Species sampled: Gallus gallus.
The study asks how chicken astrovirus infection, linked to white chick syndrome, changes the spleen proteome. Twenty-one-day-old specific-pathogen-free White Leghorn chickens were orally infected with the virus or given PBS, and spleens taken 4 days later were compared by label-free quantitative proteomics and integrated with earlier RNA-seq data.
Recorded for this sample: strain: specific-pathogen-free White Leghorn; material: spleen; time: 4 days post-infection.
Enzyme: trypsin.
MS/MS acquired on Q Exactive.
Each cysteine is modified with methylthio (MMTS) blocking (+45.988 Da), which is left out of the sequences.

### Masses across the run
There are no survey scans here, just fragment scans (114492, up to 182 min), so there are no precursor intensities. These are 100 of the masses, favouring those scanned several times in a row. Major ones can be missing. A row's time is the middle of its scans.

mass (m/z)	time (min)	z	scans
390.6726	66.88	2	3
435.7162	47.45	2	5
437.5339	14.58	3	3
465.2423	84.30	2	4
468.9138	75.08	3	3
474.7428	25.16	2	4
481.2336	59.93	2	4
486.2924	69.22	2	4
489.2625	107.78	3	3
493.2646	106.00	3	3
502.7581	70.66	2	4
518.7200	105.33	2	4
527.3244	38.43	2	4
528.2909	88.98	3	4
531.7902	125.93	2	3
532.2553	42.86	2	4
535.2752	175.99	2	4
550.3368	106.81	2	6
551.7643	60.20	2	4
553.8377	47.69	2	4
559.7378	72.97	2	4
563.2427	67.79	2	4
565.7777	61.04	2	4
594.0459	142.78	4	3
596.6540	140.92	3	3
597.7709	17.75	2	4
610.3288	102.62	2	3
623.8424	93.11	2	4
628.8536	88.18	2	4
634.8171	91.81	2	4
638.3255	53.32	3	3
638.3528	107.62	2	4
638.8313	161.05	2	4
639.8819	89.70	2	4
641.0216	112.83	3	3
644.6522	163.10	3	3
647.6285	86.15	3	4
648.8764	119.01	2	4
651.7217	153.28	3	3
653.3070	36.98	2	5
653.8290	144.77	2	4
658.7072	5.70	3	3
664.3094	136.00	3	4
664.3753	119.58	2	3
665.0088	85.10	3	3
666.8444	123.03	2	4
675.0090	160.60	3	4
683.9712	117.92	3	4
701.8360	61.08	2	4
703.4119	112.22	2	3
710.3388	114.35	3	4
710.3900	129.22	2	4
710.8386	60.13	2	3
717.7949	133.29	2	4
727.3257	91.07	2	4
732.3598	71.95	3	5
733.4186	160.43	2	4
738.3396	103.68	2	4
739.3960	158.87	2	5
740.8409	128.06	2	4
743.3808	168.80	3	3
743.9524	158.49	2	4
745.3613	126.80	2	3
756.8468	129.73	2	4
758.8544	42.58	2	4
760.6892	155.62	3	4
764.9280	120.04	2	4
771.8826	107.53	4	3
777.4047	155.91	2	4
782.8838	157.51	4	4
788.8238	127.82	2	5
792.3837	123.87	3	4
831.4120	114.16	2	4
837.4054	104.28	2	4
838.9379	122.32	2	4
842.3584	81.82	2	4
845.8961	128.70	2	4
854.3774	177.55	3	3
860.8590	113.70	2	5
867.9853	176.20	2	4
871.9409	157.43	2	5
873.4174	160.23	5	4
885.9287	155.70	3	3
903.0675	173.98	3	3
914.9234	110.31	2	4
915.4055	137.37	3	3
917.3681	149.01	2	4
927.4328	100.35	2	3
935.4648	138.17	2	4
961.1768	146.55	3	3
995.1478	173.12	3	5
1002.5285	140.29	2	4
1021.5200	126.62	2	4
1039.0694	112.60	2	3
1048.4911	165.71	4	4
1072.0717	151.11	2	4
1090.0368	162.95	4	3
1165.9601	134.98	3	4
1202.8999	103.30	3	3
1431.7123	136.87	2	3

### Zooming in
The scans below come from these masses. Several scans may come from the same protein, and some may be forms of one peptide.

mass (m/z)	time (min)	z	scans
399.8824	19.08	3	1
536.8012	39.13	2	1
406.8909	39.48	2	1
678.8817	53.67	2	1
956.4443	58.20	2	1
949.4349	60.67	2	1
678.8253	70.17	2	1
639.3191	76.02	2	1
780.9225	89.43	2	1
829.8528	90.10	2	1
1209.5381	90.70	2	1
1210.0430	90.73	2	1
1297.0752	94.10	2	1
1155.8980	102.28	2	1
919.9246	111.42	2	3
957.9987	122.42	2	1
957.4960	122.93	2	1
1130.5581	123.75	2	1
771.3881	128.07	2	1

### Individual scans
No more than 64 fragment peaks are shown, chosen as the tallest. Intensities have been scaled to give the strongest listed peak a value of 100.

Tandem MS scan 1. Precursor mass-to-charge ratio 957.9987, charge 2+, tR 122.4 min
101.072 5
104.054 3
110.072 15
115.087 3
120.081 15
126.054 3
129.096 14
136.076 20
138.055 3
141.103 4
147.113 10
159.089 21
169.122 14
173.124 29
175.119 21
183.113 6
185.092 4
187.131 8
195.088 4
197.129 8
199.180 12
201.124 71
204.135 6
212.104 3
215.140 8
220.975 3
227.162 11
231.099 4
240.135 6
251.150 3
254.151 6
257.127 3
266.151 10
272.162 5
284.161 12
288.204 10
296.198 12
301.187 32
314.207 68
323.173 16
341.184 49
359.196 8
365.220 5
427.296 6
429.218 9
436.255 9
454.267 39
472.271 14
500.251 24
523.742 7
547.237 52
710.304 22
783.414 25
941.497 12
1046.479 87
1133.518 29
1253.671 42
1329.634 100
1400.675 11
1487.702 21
First choice: SLLISAPVSPPAAYPCPGK at M+1
Match confidence: 0.99
Fragment assignments:
mz,ion
136.076,Y immonium
147.113,y(1)+
183.113,b(2)-H2O+
185.092,int. SP
197.129,int. PV
201.124,b(2)+
204.135,y(2)+
240.135,int. PAA
254.151,int. ISA-H2O
266.151,int. PPA
272.162,int. ISA
284.161,y(3)-NH3+
296.198,b(3)-H2O+
301.187,y(3)+
314.207,b(3)+
427.296,b(4)+
500.251,int. PPAAY
523.742,y(10)++
547.237,y(5)+
710.304,y(6)+
1046.479,y(10)+
1133.518,y(11)+
1329.634,y(13)+
1400.675,y(14)+
1487.702,y(15)+

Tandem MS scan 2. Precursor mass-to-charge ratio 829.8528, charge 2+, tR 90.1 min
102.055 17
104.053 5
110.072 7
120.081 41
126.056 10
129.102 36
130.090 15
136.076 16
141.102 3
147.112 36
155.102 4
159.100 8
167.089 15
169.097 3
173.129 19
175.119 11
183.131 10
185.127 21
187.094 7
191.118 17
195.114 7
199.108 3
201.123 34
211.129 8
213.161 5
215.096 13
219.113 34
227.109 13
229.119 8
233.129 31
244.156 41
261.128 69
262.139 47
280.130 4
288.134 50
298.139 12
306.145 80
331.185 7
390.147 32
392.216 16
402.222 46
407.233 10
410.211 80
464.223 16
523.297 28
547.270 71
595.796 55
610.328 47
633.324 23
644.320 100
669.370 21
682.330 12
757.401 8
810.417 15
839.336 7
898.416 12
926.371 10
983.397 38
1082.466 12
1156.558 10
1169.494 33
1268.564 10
First choice: EMEVSVGSGCPEYPK at M+1
Match confidence: 0.90
Fragment assignments:
mz,ion
102.055,a(1)+
104.053,M immonium
129.102,y(1)-H2O+
136.076,Y immonium
147.112,y(1)+
407.233,y(3)+
633.324,y(5)+
839.336,y(7)+
926.371,y(8)+
983.397,y(9)+
1082.466,y(10)+
1169.494,y(11)+
1268.564,y(12)+

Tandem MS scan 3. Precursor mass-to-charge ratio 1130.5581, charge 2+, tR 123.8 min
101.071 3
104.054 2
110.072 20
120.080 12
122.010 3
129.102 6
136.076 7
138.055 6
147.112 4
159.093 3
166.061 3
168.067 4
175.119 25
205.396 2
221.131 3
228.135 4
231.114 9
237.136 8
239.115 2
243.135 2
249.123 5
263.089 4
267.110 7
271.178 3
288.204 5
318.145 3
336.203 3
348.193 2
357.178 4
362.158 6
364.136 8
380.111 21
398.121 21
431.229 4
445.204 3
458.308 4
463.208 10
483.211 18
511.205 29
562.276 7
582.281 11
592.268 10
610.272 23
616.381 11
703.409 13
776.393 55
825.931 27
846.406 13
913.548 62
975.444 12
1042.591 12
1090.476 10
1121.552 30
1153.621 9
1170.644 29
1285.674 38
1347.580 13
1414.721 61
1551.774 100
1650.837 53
First choice: FTCLVVHEDQEPISGTGILR
Match confidence: 0.99
Fragment assignments:
mz,ion
101.071,Q immonium
110.072,H immonium
120.080,F immonium
175.119,y(1)+
221.131,a(2)+
231.114,b(2)-H2O+
237.136,int. VH
239.115,int. HE-CO
249.123,b(2)+
263.089,int. CL
267.110,int. HE
271.178,y(2)-NH3+
288.204,y(2)+
336.203,int. VVH
362.158,int. CLV
364.136,int. TCL
380.111,b(3)-H2O+
398.121,b(3)+
458.308,y(4)+
463.208,int. TCLV
483.211,a(4)+
511.205,b(4)+
582.281,a(5)+
592.268,b(5)-H2O+
610.272,b(5)+
616.381,y(6)+
703.409,y(7)+
776.393,y(14)++
825.931,y(15)++
846.406,b(7)+
913.548,y(9)+
975.444,b(8)+
1042.591,y(10)+
1090.476,b(9)+
1121.552,precursor-H2O++
1153.621,y(11)-NH3+
1170.644,y(11)+
1285.674,y(12)+
1347.580,b(11)+
1414.721,y(13)+
1551.774,y(14)+
1650.837,y(15)+

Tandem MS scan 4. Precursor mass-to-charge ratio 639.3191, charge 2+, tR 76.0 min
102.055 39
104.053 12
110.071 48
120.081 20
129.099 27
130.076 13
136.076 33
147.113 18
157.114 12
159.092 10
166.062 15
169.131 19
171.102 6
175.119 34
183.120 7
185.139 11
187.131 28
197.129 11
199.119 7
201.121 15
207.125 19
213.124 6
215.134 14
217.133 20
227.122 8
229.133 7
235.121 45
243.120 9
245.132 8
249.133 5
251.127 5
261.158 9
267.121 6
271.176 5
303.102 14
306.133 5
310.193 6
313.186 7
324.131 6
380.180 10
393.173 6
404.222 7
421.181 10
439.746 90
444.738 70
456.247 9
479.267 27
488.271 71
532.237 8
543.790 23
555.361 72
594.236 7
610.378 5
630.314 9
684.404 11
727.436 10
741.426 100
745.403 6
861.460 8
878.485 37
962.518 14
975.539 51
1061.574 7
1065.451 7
First choice: [Acetyl]-MEPHGEPGLLR
Match confidence: 0.99
Fragment assignments:
mz,ion
102.055,E immonium
104.053,M immonium
110.071,H immonium
175.119,y(1)+
207.125,int. PH-CO
235.121,int. PH
271.176,y(2)-NH3+
303.102,b(2)+
324.131,int. HGE
421.181,int. EPHG
439.746,y(8)++
479.267,y(9)-H2O++
488.271,y(9)++
543.790,y(10)-H2O++
555.361,y(5)+
594.236,b(5)+
630.314,precursor-H2O++
684.404,y(6)+
741.426,y(7)+
861.460,y(8)-NH3+
878.485,y(8)+
975.539,y(9)+

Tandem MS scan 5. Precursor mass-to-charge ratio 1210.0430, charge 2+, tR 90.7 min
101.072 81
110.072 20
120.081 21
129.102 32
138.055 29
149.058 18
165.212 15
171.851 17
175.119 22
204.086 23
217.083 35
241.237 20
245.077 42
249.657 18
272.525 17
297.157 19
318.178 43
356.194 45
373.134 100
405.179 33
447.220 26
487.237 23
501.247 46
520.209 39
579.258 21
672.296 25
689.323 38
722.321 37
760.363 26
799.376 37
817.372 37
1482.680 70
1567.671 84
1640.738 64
First choice: DEQFEQSAYNFQLQQNEGNK at M+2
Match confidence: 0.90
Fragment assignments:
mz,ion
101.072,Q immonium
120.081,F immonium
129.102,y(1)-H2O+
217.083,a(2)+
245.077,b(2)+
318.178,y(3)+
373.134,b(3)+
405.179,int. EQF
447.220,y(4)+
520.209,b(4)+
672.296,y(6)-NH3+
689.323,y(6)+
799.376,y(7)-H2O+
817.372,y(7)+
1482.680,y(12)+
1640.738,y(14)+

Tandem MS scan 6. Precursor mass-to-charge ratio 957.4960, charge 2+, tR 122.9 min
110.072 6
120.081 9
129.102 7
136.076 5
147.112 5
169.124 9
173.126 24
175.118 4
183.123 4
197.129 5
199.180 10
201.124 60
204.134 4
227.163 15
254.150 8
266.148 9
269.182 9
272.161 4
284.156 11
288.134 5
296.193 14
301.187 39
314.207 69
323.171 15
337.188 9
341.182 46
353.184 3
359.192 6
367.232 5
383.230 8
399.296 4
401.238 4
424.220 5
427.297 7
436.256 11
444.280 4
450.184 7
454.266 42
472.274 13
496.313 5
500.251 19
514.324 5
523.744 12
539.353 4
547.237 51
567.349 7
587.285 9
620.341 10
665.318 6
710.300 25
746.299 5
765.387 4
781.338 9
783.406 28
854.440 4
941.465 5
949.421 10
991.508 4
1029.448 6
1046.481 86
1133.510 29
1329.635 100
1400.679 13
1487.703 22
First choice: SLLISAPVSPPAAYPCPGK
Match confidence: 0.99
Fragment assignments:
mz,ion
129.102,y(1)-H2O+
136.076,Y immonium
147.112,y(1)+
173.126,a(2)+
197.129,int. PV
201.124,b(2)+
204.134,y(2)+
254.150,int. ISA-H2O
266.148,int. PPA
272.161,int. ISA
301.187,y(3)+
314.207,b(3)+
337.188,int. PPAA
353.184,int. SPPA
399.296,a(4)+
427.297,b(4)+
450.184,y(4)+
496.313,b(5)-H2O+
500.251,int. PPAAY
514.324,b(5)+
523.744,y(10)++
547.237,y(5)+
567.349,b(6)-H2O+
665.318,y(13)++
710.300,y(6)+
781.338,y(7)+
949.421,y(9)+
1029.448,y(10)-NH3+
1046.481,y(10)+
1133.510,y(11)+
1329.635,y(13)+
1400.679,y(14)+
1487.703,y(15)+

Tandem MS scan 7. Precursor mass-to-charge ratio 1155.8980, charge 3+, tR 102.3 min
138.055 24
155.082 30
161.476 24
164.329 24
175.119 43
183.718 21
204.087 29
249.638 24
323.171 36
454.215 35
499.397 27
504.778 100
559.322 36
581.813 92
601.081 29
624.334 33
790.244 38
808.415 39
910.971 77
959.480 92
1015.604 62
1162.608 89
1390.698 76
First choice: VGSDATEDVPNGLAAPGPAEPGAPMPGPPPASPTSVR at M+2
Match confidence: 0.35
Also possible: VGSDATEDVPN[Deamidated]GLAAPGPAEPGAPMPGPPPASPTSVR at M+1 0.25; none of these 0.40
The extra dalton could be deamidation or an isotope peak.
Fragment assignments (best match):
mz,ion
155.082,int. PG
175.119,y(1)+
323.171,int. APGP
504.778,y(10)++
559.322,y(5)+
581.813,y(12)++
808.415,y(17)++
1162.608,y(12)+
1390.698,y(14)+

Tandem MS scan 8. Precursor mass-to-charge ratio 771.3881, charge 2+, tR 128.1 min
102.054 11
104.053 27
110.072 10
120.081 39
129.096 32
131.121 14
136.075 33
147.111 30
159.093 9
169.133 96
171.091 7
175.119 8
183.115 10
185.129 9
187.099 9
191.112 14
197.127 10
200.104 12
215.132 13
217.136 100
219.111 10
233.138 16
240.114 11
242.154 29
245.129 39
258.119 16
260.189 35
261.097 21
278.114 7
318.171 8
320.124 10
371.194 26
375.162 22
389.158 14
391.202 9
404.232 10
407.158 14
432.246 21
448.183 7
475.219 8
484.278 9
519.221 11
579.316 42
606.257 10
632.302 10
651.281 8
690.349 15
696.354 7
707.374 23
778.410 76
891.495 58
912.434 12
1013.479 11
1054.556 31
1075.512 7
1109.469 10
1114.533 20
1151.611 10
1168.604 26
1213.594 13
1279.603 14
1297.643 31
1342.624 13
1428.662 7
First choice: LMENYLAQFGDIK
Match confidence: 0.99
Fragment assignments:
mz,ion
102.054,E immonium
104.053,M immonium
120.081,F immonium
136.075,Y immonium
147.111,y(1)+
185.129,int. LA
200.104,int. AQ
217.136,a(2)+
245.129,b(2)+
278.114,int. NY
320.124,int. FGD
407.158,int. ENY
432.246,y(4)+
448.183,int. QFGD
579.316,y(5)+
651.281,b(5)+
690.349,y(6)-NH3+
707.374,y(6)+
778.410,y(7)+
891.495,y(8)+
1054.556,y(9)+
1168.604,y(10)+
1297.643,y(11)+

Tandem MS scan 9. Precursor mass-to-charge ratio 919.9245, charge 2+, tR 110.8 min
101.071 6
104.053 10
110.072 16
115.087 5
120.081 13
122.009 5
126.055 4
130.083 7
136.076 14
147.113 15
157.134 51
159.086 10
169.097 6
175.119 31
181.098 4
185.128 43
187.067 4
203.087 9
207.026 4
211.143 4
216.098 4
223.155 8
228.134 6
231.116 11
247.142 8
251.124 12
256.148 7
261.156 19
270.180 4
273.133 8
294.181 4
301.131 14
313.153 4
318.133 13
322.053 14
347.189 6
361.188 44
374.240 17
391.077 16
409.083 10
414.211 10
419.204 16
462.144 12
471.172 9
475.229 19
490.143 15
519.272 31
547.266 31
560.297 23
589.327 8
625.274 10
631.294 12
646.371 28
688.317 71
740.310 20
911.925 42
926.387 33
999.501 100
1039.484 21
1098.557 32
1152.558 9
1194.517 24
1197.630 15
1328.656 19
First choice: AIADSNDLLWDDYEAK
Match confidence: 0.99
Fragment assignments:
mz,ion
136.076,Y immonium
147.113,y(1)+
157.134,a(2)+
185.128,b(2)+
347.189,y(3)+
625.274,y(5)+
740.310,y(6)+
926.387,y(7)+
1039.484,y(8)+
1152.558,y(9)+
Apparently also in the isolation window: CGDSVMVVPTLPDEEAK (2+, m/z 918.41): b(2)+ 207.026, b(3)+ 322.053, b(4)+ 409.083, y(6)+ 688.317, y(9)+ 999.501, y(11)+ 1197.630

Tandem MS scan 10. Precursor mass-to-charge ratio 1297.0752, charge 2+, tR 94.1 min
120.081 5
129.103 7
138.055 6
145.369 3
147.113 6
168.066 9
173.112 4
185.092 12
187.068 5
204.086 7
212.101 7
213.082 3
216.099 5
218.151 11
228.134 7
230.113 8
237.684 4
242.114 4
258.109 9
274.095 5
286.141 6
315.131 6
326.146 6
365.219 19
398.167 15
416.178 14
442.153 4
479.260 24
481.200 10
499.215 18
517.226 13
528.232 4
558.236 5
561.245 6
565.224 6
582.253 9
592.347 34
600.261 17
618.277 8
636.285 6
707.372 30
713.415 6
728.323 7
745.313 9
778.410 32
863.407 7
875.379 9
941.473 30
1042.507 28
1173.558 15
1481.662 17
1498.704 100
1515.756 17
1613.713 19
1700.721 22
First choice: SSGTTTTQESDPNNMTYADLNFAK
Match confidence: 0.99
Fragment assignments:
mz,ion
120.081,F immonium
129.103,y(1)-H2O+
147.113,y(1)+
212.101,int. PN
218.151,y(2)+
228.134,int. LN
230.113,int. TQ
258.109,int. QE
315.131,b(4)-H2O+
326.146,int. PNN
365.219,y(3)+
416.178,b(5)-H2O+
479.260,y(4)+
517.226,b(6)-H2O+
558.236,int. PNNMT
592.347,y(5)+
618.277,b(7)-H2O+
636.285,b(7)+
707.372,y(6)+
778.410,y(7)+
875.379,b(9)-H2O+
941.473,y(8)+
1042.507,y(9)+
1173.558,y(10)+
1481.662,y(13)-NH3+
1498.704,y(13)+
1613.713,y(14)+

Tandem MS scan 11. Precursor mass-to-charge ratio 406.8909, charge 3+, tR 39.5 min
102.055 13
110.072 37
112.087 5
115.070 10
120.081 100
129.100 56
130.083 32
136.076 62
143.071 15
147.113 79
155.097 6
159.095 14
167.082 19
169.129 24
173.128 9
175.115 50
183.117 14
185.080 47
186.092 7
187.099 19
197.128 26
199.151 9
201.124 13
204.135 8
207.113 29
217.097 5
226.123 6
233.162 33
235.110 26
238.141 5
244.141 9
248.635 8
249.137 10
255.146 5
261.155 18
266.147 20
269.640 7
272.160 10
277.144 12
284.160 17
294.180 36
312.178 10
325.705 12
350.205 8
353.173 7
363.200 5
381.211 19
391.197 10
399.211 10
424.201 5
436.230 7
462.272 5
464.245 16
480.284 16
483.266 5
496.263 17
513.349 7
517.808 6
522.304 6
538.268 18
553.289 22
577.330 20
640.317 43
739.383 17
First choice: PSVPVVSGPSHR
Match confidence: 0.99
Fragment assignments:
mz,ion
110.072,H immonium
112.087,R-NH3 immonium
167.082,b(2)-H2O+
248.635,y(4)++
266.147,b(3)-H2O+
277.144,y(5)++
284.160,b(3)+
312.178,y(2)+
363.200,b(4)-H2O+
381.211,b(4)+
399.211,y(3)+
462.272,b(5)-H2O+
480.284,b(5)+
496.263,y(4)+
553.289,y(5)+
640.317,y(6)+
739.383,y(7)+

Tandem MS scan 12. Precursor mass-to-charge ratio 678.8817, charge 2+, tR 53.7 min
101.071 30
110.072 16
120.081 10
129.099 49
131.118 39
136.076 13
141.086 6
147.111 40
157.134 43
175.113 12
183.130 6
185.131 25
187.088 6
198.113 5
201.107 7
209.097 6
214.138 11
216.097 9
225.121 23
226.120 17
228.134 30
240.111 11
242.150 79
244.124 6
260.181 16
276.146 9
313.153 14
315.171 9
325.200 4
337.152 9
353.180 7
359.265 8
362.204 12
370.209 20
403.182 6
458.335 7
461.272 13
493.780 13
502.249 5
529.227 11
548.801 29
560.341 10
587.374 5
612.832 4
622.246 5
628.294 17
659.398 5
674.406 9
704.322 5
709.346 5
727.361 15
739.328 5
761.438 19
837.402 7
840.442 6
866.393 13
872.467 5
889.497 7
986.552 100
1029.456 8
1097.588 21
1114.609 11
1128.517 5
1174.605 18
First choice: LQQPQSSEVVIK at M+1
Match confidence: 0.99
Fragment assignments:
mz,ion
101.071,Q immonium
147.111,y(1)+
216.097,int. QS
225.121,b(2)-NH3+
226.120,int. QP
242.150,b(2)+
313.153,int. PQS
353.180,b(3)-NH3+
359.265,y(3)+
370.209,b(3)+
403.182,int. SSEV
458.335,y(4)+
493.780,y(9)++
529.227,int. PQSSE
548.801,y(10)-H2O++
587.374,y(5)+
612.832,y(11)-H2O++
628.294,int. PQSSEV
674.406,y(6)+
761.438,y(7)+
872.467,y(8)-NH3+
889.497,y(8)+
986.552,y(9)+
1097.588,y(10)-NH3+
1114.609,y(10)+

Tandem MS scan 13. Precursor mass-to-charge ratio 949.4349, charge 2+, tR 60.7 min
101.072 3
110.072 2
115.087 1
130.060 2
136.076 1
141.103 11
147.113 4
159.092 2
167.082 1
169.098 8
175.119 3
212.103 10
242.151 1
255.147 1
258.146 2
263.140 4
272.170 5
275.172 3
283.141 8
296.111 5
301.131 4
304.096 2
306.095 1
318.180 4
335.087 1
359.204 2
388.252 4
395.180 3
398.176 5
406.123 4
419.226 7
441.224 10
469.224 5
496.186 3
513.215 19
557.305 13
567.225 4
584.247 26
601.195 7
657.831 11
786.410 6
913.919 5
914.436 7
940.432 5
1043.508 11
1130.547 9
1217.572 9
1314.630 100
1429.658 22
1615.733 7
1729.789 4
First choice: APNWDPSSGAEQTPTSPR
Match confidence: 0.99
Fragment assignments:
mz,ion
101.072,Q immonium
141.103,a(2)+
159.092,W immonium
169.098,b(2)+
175.119,y(1)+
212.103,int. PN
255.147,a(3)+
272.170,y(2)+
283.141,b(3)+
301.131,int. NW
359.204,y(3)+
441.224,a(4)+
469.224,b(4)+
557.305,y(5)+
567.225,b(5)-NH3+
584.247,b(5)+
786.410,y(7)+
913.919,y(17)++
940.432,precursor-H2O++
1043.508,y(10)+
1130.547,y(11)+
1217.572,y(12)+
1314.630,y(13)+
1429.658,y(14)+
1615.733,y(15)+
1729.789,y(16)+

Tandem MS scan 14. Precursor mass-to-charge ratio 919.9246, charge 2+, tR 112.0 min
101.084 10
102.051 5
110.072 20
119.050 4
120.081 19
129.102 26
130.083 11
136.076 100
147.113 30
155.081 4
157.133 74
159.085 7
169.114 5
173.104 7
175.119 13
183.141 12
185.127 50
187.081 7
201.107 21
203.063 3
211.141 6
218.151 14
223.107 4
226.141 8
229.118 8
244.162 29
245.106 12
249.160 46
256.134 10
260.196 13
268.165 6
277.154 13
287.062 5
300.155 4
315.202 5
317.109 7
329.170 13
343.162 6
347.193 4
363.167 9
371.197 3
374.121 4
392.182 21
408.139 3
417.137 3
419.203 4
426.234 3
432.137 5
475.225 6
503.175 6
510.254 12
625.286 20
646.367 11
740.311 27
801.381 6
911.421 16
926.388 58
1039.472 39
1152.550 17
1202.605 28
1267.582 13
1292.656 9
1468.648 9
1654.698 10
The same precursor as scan 9. The peaks in common include that scan's b(2)+, y(1)+, y(3)+, y(5)+, y(6)+, y(7)+, y(8)+ and y(9)+.
First choice: AIADSNDLLWDDYEAK
Match confidence: 0.99
Fragment assignments:
mz,ion
129.102,y(1)-H2O+
136.076,Y immonium
147.113,y(1)+
157.133,a(2)+
185.127,b(2)+
218.151,y(2)+
229.118,int. DL
300.155,int. IAD
317.109,int. DSN
343.162,int. NDL
347.193,y(3)+
371.197,b(4)+
408.139,int. DYE
417.137,int. WDD
432.137,int. DSND
510.254,y(4)+
625.286,y(5)+
740.311,y(6)+
911.421,precursor-NH3++
926.388,y(7)+
1039.472,y(8)+
1152.550,y(9)+
1267.582,y(10)+
1468.648,y(12)+
1654.698,y(14)+

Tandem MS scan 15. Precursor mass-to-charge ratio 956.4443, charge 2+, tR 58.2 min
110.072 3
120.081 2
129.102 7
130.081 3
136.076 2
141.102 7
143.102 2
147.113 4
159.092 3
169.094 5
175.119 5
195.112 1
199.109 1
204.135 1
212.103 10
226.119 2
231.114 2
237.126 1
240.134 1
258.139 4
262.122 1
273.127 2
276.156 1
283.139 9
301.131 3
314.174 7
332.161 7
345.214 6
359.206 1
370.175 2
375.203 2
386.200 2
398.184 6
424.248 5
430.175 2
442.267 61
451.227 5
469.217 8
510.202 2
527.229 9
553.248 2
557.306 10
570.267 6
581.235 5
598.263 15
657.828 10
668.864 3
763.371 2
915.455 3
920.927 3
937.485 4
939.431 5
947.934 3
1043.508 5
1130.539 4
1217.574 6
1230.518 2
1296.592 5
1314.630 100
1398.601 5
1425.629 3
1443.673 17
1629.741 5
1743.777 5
First choice: APNWEPSSGAEQTPTSPR
Match confidence: 0.99
Fragment assignments:
mz,ion
141.102,a(2)+
159.092,W immonium
169.094,b(2)+
175.119,y(1)+
199.109,int. TP
212.103,int. PN
283.139,b(3)+
301.131,int. NW
359.206,y(3)+
398.184,int. PNW
430.175,int. NWE
469.217,b(4)+
557.306,y(5)+
570.267,a(5)+
581.235,b(5)-NH3+
598.263,b(5)+
657.828,y(13)++
915.455,y(8)+
920.927,y(17)++
947.934,precursor-NH3++
1043.508,y(10)+
1130.539,y(11)+
1217.574,y(12)+
1296.592,y(13)-H2O+
1314.630,y(13)+
1443.673,y(14)+
1629.741,y(15)+
1743.777,y(16)+

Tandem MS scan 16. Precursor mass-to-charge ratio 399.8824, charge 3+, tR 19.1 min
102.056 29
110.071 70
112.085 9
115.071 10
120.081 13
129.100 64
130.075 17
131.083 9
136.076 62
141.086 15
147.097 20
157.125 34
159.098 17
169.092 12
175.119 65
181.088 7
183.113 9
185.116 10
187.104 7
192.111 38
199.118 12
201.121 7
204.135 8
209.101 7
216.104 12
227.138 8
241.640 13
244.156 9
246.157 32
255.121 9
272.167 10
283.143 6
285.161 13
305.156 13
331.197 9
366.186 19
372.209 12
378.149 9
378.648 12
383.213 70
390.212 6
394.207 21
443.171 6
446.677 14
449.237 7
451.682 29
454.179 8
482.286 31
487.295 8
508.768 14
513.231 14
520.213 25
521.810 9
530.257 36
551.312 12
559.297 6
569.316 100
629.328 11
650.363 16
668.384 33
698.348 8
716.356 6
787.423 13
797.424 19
First choice: KGGGTEVSVHAR
Match confidence: 0.99
Fragment assignments:
mz,ion
102.056,E immonium
110.071,H immonium
112.085,R-NH3 immonium
175.119,y(1)+
192.111,y(3)++
209.101,int. HA
246.157,y(2)+
283.143,b(4)-NH3+
285.161,y(5)++
366.186,y(3)-NH3+
383.213,y(3)+
390.212,y(7)-H2O++
394.207,precursor-NH3+++
482.286,y(4)+
513.231,b(6)-NH3+
530.257,b(6)+
551.312,y(5)-H2O+
569.316,y(5)+
629.328,b(7)+
668.384,y(6)+
698.348,b(8)-H2O+
716.356,b(8)+
797.424,y(7)+

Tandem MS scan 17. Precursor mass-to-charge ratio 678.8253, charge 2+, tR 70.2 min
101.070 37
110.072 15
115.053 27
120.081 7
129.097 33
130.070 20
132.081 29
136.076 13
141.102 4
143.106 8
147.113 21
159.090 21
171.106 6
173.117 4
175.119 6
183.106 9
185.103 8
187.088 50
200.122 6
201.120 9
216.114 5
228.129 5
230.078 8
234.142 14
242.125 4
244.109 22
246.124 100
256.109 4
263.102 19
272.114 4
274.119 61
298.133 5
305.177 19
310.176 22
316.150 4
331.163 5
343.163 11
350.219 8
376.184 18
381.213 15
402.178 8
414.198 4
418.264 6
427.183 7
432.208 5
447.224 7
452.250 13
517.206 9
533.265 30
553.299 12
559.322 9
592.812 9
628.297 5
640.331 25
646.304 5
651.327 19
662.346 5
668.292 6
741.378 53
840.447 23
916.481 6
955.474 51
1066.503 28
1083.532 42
First choice: SWQDVTSTAAYK
Match confidence: 0.99
Fragment assignments:
mz,ion
101.070,Q immonium
136.076,Y immonium
147.113,y(1)+
159.090,W immonium
246.124,a(2)+
256.109,b(2)-H2O+
274.119,b(2)+
310.176,y(2)+
316.150,int. DVT
331.163,int. STAA
343.163,int. QDV
381.213,y(3)+
402.178,b(3)+
452.250,y(4)+
517.206,b(4)+
533.265,y(10)-H2O++
553.299,y(5)+
640.331,y(6)+
741.378,y(7)+
840.447,y(8)+
955.474,y(9)+
1066.503,y(10)-NH3+
1083.532,y(10)+

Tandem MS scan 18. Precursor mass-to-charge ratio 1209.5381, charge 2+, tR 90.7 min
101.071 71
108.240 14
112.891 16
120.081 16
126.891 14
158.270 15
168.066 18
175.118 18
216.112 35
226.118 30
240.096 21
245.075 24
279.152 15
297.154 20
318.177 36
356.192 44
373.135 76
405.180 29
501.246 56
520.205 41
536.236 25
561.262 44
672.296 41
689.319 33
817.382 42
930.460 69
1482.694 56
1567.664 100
First choice: DEQFEQSAYNFQLQQNEGNK at M+1
Match confidence: 0.90
Fragment assignments:
mz,ion
101.071,Q immonium
120.081,F immonium
245.075,b(2)+
318.177,y(3)+
373.135,b(3)+
405.180,int. EQF
520.205,b(4)+
561.262,y(5)+
672.296,y(6)-NH3+
689.319,y(6)+
817.382,y(7)+
930.460,y(8)+
1482.694,y(12)+

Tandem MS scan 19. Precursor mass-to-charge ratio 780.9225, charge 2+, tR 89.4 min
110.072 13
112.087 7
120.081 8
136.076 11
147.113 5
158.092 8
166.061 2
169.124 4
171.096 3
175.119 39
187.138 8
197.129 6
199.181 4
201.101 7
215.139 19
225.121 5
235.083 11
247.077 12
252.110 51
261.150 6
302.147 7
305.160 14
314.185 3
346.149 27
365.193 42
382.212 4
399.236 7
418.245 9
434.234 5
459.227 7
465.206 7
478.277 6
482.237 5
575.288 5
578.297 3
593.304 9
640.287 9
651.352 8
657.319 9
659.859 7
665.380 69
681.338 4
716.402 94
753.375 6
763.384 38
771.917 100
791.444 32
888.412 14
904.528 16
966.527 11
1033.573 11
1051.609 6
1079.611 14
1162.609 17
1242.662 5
First choice: ELREELPVLYGSR
Match confidence: 0.99
Fragment assignments:
mz,ion
112.087,R-NH3 immonium
136.076,Y immonium
158.092,y(1)-NH3+
175.119,y(1)+
197.129,int. PV
215.139,a(2)+
225.121,b(2)-H2O+
302.147,y(3)-NH3+
382.212,b(3)-NH3+
399.236,b(3)+
434.234,b(7)++
465.206,y(4)-NH3+
482.237,y(4)+
578.297,y(5)-NH3+
640.287,b(5)-NH3+
651.352,y(11)-NH3++
657.319,b(5)+
659.859,y(11)++
716.402,y(12)++
753.375,b(6)-NH3+
771.917,precursor-H2O++
791.444,y(7)+
904.528,y(8)+
966.527,b(8)+
1033.573,y(9)+
1051.609,a(9)+
1079.611,b(9)+
1162.609,y(10)+
1242.662,b(10)+

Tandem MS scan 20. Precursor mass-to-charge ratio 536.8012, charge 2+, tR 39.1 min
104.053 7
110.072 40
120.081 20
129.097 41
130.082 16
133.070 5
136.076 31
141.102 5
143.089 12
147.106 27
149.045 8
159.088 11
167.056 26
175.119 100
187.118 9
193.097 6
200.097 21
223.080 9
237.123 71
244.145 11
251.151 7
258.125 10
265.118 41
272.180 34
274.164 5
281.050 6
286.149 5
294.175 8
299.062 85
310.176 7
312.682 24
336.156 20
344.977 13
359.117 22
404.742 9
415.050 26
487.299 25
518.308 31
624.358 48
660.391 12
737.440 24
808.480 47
First choice: TYALHQALR
Match confidence: 0.98
Fragment assignments:
mz,ion
110.072,H immonium
136.076,Y immonium
175.119,y(1)+
237.123,a(2)+
251.151,int. LH
265.118,b(2)+
312.682,y(5)++
336.156,b(3)+
404.742,y(7)++
487.299,y(4)+
624.358,y(5)+
737.440,y(6)+
808.480,y(7)+

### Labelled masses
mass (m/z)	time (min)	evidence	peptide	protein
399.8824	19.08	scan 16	KGGGTEVSVHAR	TPPNR1L
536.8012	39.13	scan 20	TYALHQALR	TPPNR1L
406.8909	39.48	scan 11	PSVPVVSGPSHR	TPPNR1L
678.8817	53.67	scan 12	LQQPQSSEVVIK at M+1	TPPNR1L
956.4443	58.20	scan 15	APNWEPSSGAEQTPTSPR	BIN2
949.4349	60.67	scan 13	APNWDPSSGAEQTPTSPR	a variant or close relative of BIN2
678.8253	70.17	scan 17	SWQDVTSTAAYK	TPD52
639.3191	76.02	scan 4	[Acetyl]-MEPHGEPGLLR	TPD52
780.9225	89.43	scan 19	ELREELPVLYGSR	BIN2
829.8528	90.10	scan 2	EMEVSVGSGCPEYPK at M+1	a variant or close relative of BIN2
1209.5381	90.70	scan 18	DEQFEQSAYNFQLQQNEGNK at M+1	BIN2
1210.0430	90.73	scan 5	DEQFEQSAYNFQLQQNEGNK at M+2	BIN2
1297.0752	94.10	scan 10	SSGTTTTQESDPNNMTYADLNFAK	TPPNR1L
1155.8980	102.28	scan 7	VGSDATEDVPNGLAAPGPAEPGAPMPGPPPASPTSVR at M+2 (only a guess)	BIN2, if the peptide is right
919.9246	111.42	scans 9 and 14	AIADSNDLLWDDYEAK	BIN2
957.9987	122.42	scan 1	SLLISAPVSPPAAYPCPGK at M+1	BIN2
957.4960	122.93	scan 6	SLLISAPVSPPAAYPCPGK	BIN2
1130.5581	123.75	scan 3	FTCLVVHEDQEPISGTGILR	a variant or close relative of TPPNR1L
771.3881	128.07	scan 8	LMENYLAQFGDIK	BIN2

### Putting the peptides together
- Scans 1, 2, 5, 6, 8, 9, 13, 14, 15, 18 and 19: 8 peptides of Bridging integrator 2 (BIN2, Q5ZKL7) or of its close relatives. Scan 7 may belong here too.
- Scans 3, 10, 11, 12, 16 and 20: 6 peptides of Ig-like domain-containing protein (TPPNR1L, A0A8V0YKX8) or of its close relatives.
- Scans 4 and 17: 2 peptides of Tumor protein D52 (TPD52, Q5ZHP4). These scans cover residues 1-11 and 87-98 of its 184 residues.